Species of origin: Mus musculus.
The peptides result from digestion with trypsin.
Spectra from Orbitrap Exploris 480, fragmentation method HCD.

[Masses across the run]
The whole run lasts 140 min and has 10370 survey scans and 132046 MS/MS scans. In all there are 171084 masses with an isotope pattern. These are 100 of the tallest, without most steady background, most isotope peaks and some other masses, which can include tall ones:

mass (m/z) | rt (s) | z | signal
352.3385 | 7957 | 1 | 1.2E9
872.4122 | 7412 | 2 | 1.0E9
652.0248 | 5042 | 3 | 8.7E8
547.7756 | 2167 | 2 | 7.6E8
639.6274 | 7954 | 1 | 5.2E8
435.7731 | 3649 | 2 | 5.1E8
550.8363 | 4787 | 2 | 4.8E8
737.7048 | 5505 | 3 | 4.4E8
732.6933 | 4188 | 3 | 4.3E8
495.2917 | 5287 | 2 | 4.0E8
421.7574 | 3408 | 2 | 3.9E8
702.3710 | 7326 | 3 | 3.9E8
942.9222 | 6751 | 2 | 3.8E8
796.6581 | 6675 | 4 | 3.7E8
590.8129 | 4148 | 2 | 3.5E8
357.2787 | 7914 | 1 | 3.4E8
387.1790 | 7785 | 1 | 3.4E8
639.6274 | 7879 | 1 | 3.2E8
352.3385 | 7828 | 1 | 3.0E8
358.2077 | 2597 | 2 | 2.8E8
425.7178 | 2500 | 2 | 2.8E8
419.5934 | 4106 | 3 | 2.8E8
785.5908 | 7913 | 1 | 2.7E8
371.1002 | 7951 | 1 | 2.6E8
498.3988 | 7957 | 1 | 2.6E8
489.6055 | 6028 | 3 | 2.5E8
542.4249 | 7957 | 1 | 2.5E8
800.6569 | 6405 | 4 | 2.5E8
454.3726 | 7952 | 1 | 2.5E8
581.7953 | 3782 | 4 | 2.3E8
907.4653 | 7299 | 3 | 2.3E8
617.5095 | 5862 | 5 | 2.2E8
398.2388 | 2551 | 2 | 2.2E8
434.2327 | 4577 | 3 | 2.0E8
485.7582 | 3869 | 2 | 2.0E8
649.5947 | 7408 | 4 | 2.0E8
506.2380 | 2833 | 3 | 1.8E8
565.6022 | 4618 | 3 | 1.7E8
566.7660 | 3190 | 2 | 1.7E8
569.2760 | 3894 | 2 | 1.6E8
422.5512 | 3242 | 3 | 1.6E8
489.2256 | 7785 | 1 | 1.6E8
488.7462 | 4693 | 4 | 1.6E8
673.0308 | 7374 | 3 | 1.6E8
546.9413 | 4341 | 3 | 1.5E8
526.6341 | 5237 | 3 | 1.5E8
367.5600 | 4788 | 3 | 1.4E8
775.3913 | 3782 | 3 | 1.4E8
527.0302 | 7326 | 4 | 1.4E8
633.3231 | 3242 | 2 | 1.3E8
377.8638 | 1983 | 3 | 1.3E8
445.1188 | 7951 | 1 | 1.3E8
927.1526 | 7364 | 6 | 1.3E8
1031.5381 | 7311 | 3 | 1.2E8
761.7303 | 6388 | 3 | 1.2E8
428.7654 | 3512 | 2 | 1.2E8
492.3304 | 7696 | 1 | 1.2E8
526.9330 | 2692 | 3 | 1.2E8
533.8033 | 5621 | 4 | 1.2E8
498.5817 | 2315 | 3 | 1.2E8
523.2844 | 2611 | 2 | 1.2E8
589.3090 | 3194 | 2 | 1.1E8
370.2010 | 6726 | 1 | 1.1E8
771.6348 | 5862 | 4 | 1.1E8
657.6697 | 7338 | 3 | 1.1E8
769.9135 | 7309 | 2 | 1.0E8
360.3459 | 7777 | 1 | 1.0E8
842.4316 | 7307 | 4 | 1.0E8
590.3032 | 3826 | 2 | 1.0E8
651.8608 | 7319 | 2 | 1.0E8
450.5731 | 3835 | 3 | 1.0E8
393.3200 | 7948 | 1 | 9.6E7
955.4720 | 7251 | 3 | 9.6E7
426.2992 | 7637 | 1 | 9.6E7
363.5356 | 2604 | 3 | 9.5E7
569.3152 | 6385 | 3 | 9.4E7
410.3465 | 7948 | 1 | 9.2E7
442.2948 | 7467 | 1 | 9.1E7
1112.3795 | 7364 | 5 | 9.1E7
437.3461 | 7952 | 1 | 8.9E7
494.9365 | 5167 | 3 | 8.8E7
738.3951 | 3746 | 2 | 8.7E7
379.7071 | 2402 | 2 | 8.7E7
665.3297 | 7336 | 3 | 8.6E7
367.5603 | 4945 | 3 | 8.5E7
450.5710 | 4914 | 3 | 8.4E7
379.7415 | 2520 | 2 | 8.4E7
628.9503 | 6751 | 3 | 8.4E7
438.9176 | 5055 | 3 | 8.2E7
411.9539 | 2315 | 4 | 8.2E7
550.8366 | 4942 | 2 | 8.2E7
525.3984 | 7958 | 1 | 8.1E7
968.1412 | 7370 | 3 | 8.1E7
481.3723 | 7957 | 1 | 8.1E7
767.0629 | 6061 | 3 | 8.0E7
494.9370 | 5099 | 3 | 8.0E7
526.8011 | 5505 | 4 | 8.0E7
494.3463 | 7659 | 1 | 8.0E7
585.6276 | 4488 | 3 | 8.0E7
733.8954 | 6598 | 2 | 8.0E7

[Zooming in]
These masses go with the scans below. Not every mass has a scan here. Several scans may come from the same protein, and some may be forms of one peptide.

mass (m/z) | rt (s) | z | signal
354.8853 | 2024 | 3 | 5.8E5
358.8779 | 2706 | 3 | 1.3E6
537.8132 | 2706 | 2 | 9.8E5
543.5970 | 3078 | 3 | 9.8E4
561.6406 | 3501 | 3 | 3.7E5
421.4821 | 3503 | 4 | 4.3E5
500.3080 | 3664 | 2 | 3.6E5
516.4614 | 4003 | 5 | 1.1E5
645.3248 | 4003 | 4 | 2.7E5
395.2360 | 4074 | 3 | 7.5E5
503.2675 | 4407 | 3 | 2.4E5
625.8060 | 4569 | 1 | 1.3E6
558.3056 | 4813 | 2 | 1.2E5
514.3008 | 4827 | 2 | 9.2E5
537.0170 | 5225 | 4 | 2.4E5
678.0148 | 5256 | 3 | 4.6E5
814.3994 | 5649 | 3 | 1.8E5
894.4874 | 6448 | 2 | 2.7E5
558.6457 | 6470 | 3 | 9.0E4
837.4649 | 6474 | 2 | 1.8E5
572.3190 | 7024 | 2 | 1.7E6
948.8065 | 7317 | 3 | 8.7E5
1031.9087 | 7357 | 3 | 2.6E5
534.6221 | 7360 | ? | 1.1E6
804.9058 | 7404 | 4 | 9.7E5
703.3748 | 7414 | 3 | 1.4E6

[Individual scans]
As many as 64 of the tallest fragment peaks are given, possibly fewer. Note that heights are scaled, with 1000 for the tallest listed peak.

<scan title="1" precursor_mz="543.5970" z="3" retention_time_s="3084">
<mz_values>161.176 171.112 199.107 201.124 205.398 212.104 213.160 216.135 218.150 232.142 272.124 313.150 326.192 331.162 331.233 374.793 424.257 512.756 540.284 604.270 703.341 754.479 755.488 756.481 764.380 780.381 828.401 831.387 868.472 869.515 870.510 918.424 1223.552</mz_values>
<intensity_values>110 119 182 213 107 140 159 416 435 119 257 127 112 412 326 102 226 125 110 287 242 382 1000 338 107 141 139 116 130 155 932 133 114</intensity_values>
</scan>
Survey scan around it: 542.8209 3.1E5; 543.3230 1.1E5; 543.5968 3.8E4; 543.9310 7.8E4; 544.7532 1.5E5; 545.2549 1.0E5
Fragment ions: 232.142 y2; 604.270 y5; 703.341 y6; 831.387 y7; 918.424 y8; 780.381 b7-H2O
Best hit: FHAQNLSQVEQDGR (0.90)

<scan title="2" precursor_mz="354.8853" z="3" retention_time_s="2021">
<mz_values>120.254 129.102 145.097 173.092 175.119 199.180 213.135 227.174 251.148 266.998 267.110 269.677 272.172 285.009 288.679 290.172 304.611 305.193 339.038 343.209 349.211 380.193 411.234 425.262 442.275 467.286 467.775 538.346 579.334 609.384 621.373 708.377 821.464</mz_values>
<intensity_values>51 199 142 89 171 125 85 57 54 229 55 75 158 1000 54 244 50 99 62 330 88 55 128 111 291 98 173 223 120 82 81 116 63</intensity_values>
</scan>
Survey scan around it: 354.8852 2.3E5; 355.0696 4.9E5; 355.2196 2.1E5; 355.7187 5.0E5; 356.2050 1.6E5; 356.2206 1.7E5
Fragment ions: 175.119 y1; 272.172 y2; 343.209 y3; 442.275 y4; 579.334 y5; 290.172 y5(2+); 708.377 y6; 821.464 y7; 411.234 y7(2+); 467.775 y8(2+); 621.373 b5; 467.286 b4-NH3; 349.211 prec-NH3(3+); 199.180 LL-CO internal; 227.174 LL internal; 267.110 EH internal; 380.193 LEH internal
Best hit: KLLEHVAPR (0.99)

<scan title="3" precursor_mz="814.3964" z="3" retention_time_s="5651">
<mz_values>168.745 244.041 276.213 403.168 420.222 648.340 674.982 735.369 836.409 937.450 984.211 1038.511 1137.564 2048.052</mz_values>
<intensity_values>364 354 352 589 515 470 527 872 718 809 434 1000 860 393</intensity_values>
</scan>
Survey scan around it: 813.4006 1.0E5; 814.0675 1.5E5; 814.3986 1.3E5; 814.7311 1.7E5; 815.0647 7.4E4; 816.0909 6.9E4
Fragment ions: 420.222 y4; 648.340 y6; 735.369 y7; 836.409 y8; 937.450 y9; 1038.511 y10; 1137.564 y11; 403.168 b3-NH3
Best hit: QQYLQDLATNEVTTTSLDSASR (0.90)

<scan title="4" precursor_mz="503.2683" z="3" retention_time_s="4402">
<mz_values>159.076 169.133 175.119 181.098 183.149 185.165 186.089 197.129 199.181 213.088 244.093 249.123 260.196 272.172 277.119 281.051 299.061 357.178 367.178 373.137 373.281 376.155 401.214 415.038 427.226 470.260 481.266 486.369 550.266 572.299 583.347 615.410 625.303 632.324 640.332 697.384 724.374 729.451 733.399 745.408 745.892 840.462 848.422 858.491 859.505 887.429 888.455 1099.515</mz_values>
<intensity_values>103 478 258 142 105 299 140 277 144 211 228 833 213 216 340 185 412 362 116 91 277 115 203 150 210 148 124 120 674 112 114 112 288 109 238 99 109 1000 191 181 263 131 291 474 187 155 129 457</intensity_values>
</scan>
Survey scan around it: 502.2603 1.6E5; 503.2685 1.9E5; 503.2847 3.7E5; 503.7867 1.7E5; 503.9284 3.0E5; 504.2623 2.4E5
Fragment ions: 175.119 y1; 401.214 y3; 625.303 y5; 724.374 y6; 887.429 y7; 1099.515 y9; 550.266 y9(2+); 185.165 a2
Best hit: VLPVPDYVSHPER (0.99)

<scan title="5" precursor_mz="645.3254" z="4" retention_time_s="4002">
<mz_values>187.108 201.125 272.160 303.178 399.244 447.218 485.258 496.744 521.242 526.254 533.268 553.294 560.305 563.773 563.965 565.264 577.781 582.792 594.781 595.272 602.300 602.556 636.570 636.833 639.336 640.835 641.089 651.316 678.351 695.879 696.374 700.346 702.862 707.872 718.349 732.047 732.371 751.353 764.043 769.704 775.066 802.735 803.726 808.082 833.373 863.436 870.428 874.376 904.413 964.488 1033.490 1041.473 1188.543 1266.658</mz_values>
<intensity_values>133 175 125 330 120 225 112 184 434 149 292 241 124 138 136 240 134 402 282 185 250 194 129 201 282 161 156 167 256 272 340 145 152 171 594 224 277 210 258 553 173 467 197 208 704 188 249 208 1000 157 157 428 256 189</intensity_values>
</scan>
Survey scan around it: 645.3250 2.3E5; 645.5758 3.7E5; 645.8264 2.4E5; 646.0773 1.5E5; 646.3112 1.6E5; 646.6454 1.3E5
Fragment ions: 303.178 y2; 533.268 y4; 718.349 y6; 833.373 y7; 904.413 y8; 1041.473 y9; 521.242 y9(2+); 1188.543 y10; 594.781 y10(2+); 651.316 y11(2+); 769.704 y20(3+); 802.735 y21(3+); 602.300 y21(4+); 272.160 b3; 526.254 b10(2+); 582.792 b11(2+); 639.336 b12(2+); 695.879 b13(2+); 700.346 y6-H2O; 1033.490 b10-H2O; 602.556 y21(4+) isotope; 696.374 b13(2+) isotope
Best hit: TAVGHDREGQLILFHADGQTEQR (0.99)

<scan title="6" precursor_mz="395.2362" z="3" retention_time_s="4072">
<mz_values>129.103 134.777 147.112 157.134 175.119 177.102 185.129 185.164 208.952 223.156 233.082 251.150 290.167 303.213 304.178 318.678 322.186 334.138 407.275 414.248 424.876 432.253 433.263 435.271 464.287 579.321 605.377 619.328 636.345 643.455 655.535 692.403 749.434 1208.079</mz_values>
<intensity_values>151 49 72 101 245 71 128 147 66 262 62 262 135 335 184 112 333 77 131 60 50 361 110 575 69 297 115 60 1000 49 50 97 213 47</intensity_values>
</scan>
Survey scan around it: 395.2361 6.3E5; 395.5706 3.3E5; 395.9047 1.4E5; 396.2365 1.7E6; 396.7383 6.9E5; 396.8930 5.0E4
Fragment ions: 175.119 y1; 303.213 y2; 432.253 y3; 579.321 y4; 290.167 y4(2+); 636.345 y5; 318.678 y5(2+); 749.434 y6; 251.150 b2; 322.186 b3; 435.271 b4; 605.377 b6; 414.248 y3-H2O; 304.178 b3-H2O; 223.156 a2; 407.275 a4; 157.134 IA-CO internal; 185.129 IA internal; 334.138 GFE internal
Best hit: HIALLGFEKR (0.99)

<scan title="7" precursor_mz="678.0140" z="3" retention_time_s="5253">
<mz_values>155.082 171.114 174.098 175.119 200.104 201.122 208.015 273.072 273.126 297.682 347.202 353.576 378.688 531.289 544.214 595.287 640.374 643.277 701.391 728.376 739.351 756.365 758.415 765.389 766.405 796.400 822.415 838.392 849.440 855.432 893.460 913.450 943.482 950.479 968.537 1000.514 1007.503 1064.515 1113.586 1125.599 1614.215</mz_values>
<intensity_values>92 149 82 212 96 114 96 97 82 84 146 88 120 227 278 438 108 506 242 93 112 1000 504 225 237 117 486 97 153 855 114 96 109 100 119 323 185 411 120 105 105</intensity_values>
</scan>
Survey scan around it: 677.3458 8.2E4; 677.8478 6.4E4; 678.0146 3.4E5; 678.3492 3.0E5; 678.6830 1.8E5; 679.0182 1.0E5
Fragment ions: 175.119 y1; 347.202 y3; 595.287 y5; 765.389 y7; 822.415 y8; 893.460 y9; 950.479 y10; 1007.503 y11; 1064.515 y12; 544.214 b4; 643.277 b5; 756.365 b6; 378.688 b6(2+); 855.432 b7; 968.537 b8; 531.289 y5-CH4SO; 701.391 y7-CH4SO; 758.415 y8-CH4SO; 1000.514 y12-CH4SO; 739.351 b6-NH3; 728.376 a6; 171.114 LG internal
Best hit: NHYEVLVLGGGAGGITM[Oxidation]ATR (0.99)

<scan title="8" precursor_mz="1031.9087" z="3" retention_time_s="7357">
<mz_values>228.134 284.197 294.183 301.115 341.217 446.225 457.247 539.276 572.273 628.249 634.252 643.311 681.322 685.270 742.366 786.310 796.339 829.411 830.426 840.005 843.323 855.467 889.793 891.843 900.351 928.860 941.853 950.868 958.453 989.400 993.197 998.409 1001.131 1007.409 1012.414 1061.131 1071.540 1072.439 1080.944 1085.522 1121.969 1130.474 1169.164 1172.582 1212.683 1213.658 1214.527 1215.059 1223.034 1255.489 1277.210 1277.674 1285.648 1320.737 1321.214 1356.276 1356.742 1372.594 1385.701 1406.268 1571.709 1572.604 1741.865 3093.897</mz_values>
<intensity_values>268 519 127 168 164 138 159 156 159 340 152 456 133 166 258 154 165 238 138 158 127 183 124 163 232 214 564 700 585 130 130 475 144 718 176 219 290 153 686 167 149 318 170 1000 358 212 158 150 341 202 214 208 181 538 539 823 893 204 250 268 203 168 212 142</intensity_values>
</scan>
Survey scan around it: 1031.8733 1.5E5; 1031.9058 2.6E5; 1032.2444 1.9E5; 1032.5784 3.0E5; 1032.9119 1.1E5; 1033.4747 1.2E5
Fragment ions: 840.005 y16(2+); 1061.131 y20(2+); 1169.164 y22(2+); 1212.683 y23(2+); 1277.210 y24(2+); 1320.737 y25(2+); 284.197 b3
Best hit: VALVASESTDLETVALLRPDGSAVVVVLNR (0.60)

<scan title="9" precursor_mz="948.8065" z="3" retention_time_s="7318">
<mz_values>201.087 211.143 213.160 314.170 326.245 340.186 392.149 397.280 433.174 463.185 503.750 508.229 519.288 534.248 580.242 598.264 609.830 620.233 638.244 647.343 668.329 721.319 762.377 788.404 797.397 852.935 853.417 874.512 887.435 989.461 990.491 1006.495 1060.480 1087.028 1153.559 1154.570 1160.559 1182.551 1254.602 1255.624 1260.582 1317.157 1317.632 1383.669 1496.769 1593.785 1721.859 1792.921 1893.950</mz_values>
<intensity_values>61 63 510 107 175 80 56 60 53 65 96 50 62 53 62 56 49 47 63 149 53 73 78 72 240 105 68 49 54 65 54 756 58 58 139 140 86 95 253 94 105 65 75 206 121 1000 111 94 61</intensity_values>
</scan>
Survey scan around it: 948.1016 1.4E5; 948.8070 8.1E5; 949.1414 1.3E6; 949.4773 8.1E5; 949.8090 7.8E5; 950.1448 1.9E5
Fragment ions: 519.288 y4; 647.343 y5; 762.377 y6; 1006.495 y8; 503.750 y8(2+); 1153.559 y9; 1254.602 y10; 1383.669 y11; 1593.785 y13; 797.397 y13(2+); 1721.859 y14; 1792.921 y15; 1893.950 y16; 213.160 b2; 326.245 b3; 397.280 b4; 788.404 b7; 989.461 y8-NH3; 201.087 AE internal; 211.143 PL internal; 314.170 LAE internal; 340.186 PLE internal; 463.185 AEFD internal; 1154.570 y9 isotope
Best hit: VILAEFDYTAQPLETFPFDQSKER (0.99)

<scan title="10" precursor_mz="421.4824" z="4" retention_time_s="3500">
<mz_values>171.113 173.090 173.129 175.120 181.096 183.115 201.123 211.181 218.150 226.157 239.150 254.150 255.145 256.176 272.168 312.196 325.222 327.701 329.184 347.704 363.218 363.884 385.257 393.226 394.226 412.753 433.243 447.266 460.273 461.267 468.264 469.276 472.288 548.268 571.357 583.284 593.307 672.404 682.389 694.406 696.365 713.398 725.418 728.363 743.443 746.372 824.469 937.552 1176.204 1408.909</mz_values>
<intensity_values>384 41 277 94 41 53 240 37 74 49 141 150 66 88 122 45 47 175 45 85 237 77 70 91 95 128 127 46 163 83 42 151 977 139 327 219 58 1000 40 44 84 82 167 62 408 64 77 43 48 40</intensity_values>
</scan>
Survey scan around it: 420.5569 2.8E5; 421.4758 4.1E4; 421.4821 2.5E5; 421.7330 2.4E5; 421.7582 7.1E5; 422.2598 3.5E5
Fragment ions: 218.150 y2; 433.243 y4; 548.268 y5; 746.372 y7; 256.176 b2; 468.264 b4; 583.284 b5; 696.365 b6; 824.469 b7; 937.552 b8; 469.276 b8(2+); 201.123 y2-NH3; 329.184 y3-NH3; 728.363 y7-H2O; 239.150 b2-NH3; 460.273 b8-H2O(2+)
Best hit: VRPDDLKLPTDSQAK (0.99)
Probably mixed in: VATVSLPR/2 at m/z 421.76, with 171.113 b2; 175.120 y1; 385.257 y3; 472.288 y4; 571.357 y5; 672.404 y6; 743.443 y7

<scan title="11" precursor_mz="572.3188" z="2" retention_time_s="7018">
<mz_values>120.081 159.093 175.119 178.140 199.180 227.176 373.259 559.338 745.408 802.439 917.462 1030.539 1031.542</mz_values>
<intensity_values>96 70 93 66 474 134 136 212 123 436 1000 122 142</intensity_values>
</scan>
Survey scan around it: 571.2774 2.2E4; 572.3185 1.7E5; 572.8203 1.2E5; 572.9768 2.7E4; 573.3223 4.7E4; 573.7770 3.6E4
Fragment ions: 175.119 y1; 373.259 y3; 559.338 y4; 745.408 y5; 802.439 y6; 917.462 y7; 1030.539 y8; 227.176 b2; 199.180 a2; 159.093 imm. W; 1031.542 y8 isotope
Best hit: LLDGWWVVR (0.99)

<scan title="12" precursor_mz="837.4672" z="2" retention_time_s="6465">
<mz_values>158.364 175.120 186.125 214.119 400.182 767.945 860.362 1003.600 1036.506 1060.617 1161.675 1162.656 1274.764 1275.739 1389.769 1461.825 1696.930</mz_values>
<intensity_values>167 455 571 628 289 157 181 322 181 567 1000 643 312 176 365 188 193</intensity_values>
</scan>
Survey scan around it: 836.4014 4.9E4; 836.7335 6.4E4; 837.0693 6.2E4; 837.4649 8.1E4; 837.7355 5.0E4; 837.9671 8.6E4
Fragment ions: 175.120 y1; 1003.600 y8; 1060.617 y9; 1161.675 y10; 1274.764 y11; 1389.769 y12; 214.119 b2; 400.182 b4; 186.125 a2
Best hit: NVADITGPIILQTYR (0.99)

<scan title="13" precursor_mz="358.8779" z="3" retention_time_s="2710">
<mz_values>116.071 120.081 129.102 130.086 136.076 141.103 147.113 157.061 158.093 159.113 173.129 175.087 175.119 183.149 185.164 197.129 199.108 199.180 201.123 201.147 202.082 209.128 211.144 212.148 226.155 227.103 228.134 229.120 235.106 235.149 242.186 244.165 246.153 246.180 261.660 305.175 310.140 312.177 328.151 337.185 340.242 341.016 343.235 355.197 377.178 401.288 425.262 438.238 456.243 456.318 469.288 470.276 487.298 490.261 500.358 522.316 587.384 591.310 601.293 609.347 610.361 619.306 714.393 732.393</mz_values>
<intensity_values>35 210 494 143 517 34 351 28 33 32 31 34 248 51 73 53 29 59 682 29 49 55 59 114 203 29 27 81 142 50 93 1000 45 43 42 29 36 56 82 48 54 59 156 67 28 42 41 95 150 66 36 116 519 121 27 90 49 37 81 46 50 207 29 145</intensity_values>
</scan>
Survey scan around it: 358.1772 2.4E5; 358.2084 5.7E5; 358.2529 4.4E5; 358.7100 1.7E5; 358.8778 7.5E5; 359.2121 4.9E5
Fragment ions: 147.113 y1; 244.165 y2; 343.235 y3; 456.318 y4; 226.155 b2; 355.197 b3; 456.243 b4; 619.306 b5; 732.393 b6; 129.102 y1-H2O; 130.086 y1-NH3; 209.128 b2-NH3; 337.185 b3-H2O; 438.238 b4-H2O; 601.293 b5-H2O; 591.310 a5; 197.129 VP internal; 199.108 PE-CO internal; 227.103 PE internal; 310.140 PET-H2O internal; 328.151 PET internal; 136.076 imm. Y
Best hit: KPETYLVPK (0.99)

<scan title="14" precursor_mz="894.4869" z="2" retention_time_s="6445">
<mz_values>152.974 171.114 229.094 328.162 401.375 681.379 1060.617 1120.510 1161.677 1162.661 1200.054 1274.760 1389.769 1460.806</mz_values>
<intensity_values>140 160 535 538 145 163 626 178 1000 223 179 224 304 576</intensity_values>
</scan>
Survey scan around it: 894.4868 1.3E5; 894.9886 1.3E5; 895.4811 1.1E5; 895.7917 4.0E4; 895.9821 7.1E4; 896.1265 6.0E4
Against scan 12, this peptide measures about 114.04 Da heavier. Shared peaks include scan 12's y9, y10, y11 and y12. Moved by the same mass: that scan's b2 to 328.162 (b3 here).
Fragment ions: 1060.617 y9; 1161.677 y10; 1274.760 y11; 1389.769 y12; 1460.806 y13; 229.094 b2; 328.162 b3; 171.114 VA internal
Best hit: NNVADITGPIILQTYR (0.90)

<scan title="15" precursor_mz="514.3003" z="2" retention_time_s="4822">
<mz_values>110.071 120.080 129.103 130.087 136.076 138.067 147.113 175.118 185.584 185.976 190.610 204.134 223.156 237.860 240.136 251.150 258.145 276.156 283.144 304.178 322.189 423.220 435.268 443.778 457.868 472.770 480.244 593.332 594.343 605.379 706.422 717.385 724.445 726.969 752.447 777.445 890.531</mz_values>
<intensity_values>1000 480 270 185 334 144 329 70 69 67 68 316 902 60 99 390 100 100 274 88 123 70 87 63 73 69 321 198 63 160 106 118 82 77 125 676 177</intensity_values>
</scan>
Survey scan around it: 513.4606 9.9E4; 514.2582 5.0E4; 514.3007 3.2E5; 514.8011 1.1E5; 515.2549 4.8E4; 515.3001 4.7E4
Relative to scan 6, the neutral mass is about 156.10 Da lighter. The peaks in common include that scan's b2, b3, b4 and b6. Moved by the same mass: scan 6's y2 to 147.113 (y1 here), y3 to 276.156 (y2 here), y4 to 423.220 (y3 here), y5 to 480.244 (y4 here), y6 to 593.332 (y5 here).
Fragment ions: 147.113 y1; 276.156 y2; 423.220 y3; 480.244 y4; 593.332 y5; 706.422 y6; 777.445 y7; 890.531 y8; 251.150 b2; 322.189 b3; 435.268 b4; 605.379 b6; 752.447 b7; 129.103 y1-H2O; 130.087 y1-NH3; 258.145 y2-H2O; 304.178 b3-H2O; 223.156 a2; 724.445 a7; 110.071 imm. H; 120.080 imm. F
Best hit: HIALLGFEK (0.99)

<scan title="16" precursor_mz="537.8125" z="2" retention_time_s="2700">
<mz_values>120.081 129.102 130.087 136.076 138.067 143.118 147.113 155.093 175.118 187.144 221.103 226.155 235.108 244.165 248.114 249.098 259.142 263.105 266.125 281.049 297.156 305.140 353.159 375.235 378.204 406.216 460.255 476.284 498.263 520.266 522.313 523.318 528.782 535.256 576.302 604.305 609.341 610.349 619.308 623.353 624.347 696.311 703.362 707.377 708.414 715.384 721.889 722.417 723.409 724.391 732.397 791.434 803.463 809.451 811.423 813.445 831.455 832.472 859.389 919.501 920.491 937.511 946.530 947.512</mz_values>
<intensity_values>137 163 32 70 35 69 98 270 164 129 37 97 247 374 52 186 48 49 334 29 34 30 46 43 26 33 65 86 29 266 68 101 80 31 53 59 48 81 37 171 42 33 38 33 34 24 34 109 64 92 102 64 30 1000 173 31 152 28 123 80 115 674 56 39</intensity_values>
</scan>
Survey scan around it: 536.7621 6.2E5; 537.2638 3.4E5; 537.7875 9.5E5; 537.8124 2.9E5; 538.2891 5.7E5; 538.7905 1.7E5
Same neutral mass as scan 13, at another charge and at about the same time. Shared peaks include scan 13's b2, b5, b6, y1 and y2.
Fragment ions: 147.113 y1; 244.165 y2; 946.530 y8; 226.155 b2; 619.308 b5; 732.397 b6; 831.455 b7; 129.102 y1-H2O; 130.087 y1-NH3; 813.445 b7-H2O; 803.463 a7; 136.076 imm. Y
Best hit: KPETYLVPK (0.90)

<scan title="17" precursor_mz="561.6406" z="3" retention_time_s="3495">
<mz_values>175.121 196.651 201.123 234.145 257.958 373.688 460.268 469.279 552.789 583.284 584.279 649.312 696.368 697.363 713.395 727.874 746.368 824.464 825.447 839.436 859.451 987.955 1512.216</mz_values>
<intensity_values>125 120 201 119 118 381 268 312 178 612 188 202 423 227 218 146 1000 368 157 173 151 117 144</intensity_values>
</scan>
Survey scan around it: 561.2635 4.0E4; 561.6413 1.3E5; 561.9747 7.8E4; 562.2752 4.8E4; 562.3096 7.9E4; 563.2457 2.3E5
The same neutral mass as scan 10, in a different charge state and at about the same time. Recurring here: scan 10's b5, b6, b7, b8(2+) and y7.
Fragment ions: 649.312 y6; 746.368 y7; 373.688 y7(2+); 859.451 y8; 583.284 b5; 696.368 b6; 824.464 b7; 469.279 b8(2+); 201.123 y2-NH3; 460.268 b8-H2O(2+)
Best hit: VRPDDLKLPTDSQAK (0.90)

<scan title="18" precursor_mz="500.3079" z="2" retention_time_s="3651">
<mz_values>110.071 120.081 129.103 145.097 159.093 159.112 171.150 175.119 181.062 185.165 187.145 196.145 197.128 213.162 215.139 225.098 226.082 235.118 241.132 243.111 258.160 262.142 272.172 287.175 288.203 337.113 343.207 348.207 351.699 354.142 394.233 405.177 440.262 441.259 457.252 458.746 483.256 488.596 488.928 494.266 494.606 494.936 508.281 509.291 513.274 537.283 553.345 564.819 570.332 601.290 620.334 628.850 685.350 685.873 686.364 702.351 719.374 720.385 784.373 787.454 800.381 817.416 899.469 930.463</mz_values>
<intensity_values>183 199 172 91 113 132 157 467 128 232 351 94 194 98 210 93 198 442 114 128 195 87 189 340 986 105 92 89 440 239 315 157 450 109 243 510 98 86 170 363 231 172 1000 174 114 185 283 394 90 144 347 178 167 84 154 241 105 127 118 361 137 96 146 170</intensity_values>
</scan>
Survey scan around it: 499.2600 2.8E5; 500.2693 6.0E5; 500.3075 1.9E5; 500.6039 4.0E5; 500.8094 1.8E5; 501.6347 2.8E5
Fragment ions: 175.119 y1; 272.172 y2; 343.207 y3; 440.262 y4; 553.345 y5; 787.454 y7; 394.233 y7(2+); 213.162 b2; 185.165 a2; 110.071 imm. H
Best hit: VIPHLPAPR (0.99)

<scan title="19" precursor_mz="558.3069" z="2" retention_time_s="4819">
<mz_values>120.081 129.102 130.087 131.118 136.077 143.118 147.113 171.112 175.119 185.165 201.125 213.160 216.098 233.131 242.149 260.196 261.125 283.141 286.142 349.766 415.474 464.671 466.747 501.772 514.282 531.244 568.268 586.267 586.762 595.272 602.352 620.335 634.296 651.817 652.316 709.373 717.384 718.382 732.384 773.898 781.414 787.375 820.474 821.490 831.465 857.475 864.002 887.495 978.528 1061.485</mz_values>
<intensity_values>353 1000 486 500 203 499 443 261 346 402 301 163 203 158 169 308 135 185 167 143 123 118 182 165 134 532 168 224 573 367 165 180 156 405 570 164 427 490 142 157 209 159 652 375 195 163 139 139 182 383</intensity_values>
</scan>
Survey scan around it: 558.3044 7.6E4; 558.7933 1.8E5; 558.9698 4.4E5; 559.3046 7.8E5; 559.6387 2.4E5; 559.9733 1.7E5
Fragment ions: 147.113 y1; 260.196 y2; 602.352 y5; 717.384 y6; 171.112 b2; 286.142 b3; 129.102 y1-H2O; 130.087 y1-NH3; 514.282 y9-NH3(2+); 143.118 a2
Best hit: AVDIDGERIK (0.99)

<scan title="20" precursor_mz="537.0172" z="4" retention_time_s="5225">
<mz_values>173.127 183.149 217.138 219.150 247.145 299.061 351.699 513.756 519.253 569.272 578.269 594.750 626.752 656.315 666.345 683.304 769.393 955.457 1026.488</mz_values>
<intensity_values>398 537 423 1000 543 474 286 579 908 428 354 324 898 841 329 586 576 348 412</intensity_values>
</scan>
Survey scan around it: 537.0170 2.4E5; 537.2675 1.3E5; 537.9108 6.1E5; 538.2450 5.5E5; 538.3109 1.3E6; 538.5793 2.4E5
Fragment ions: 519.253 y4; 656.315 y5; 769.393 y6; 955.457 y8; 1026.488 y9; 513.756 y9(2+); 578.269 y10(2+); 569.272 y10-H2O(2+); 217.138 a2
Best hit: MLKEMFPIEAGEIHTENR (0.90)

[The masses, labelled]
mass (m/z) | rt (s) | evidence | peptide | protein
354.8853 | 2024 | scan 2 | KLLEHVAPR | Sipa1
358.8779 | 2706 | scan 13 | KPETYLVPK | Ncf1
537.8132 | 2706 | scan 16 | KPETYLVPK | Ncf1
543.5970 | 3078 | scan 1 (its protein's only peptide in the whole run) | FHAQNLSQVEQDGR | Adrb2 (rests on one peptide)
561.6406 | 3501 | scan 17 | VRPDDLKLPTDSQAK | Ncf1
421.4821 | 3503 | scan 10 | VRPDDLKLPTDSQAK | Ncf1
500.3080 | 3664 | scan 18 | VIPHLPAPR | Ncf1
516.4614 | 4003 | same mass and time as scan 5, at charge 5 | TAVGHDREGQLILFHADGQTEQR | Nagpa
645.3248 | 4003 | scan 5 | TAVGHDREGQLILFHADGQTEQR | Nagpa
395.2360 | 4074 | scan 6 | HIALLGFEKR | Ncf1
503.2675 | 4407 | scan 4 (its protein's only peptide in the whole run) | VLPVPDYVSHPER | Tssc4 (rests on one peptide)
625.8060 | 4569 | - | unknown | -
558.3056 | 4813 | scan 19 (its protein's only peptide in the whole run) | AVDIDGERIK | Rab33b (rests on one peptide)
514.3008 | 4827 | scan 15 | HIALLGFEK | Ncf1
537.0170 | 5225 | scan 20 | MLKEMFPIEAGEIHTENR | Ncf1
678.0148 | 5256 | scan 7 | NHYEVLVLGGGAGGITM[Oxidation]ATR | Sqor
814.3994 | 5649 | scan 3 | QQYLQDLATNEVTTTSLDSASR | Sipa1
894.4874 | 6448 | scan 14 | NNVADITGPIILQTYR | Ncf1
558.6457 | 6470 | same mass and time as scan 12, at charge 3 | NVADITGPIILQTYR | Ncf1
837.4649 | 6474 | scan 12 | NVADITGPIILQTYR | Ncf1
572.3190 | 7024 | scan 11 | LLDGWWVVR | Ncf1
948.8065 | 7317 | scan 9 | VILAEFDYTAQPLETFPFDQSKER | Sqor
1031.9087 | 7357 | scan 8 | VALVASESTDLETVALLRPDGSAVVVVLNR (uncertain) | Gba1, if the peptide is right
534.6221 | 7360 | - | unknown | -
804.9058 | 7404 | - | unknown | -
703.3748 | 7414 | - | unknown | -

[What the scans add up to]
- Scans 2 and 3: 2 peptides of Signal-induced proliferation-associated protein 1 (Sipa1, P46062). These scans cover residues 289-297 and 528-549 of its 1037 residues.
- Scans 6, 10, 11, 12, 13, 14, 15, 16, 17, 18 and 20: 9 peptides of Neutrophil cytosol factor 1 (Ncf1, Q09014). These scans cover residues 8-17, 53-79, 120-143, 147-162 and 259-267 of its 390 residues.
- Scans 7 and 9: 2 peptides of Sulfide:quinone oxidoreductase, mitochondrial (Sqor, Q9R112). These scans cover residues 42-61 and 388-411 of its 450 residues.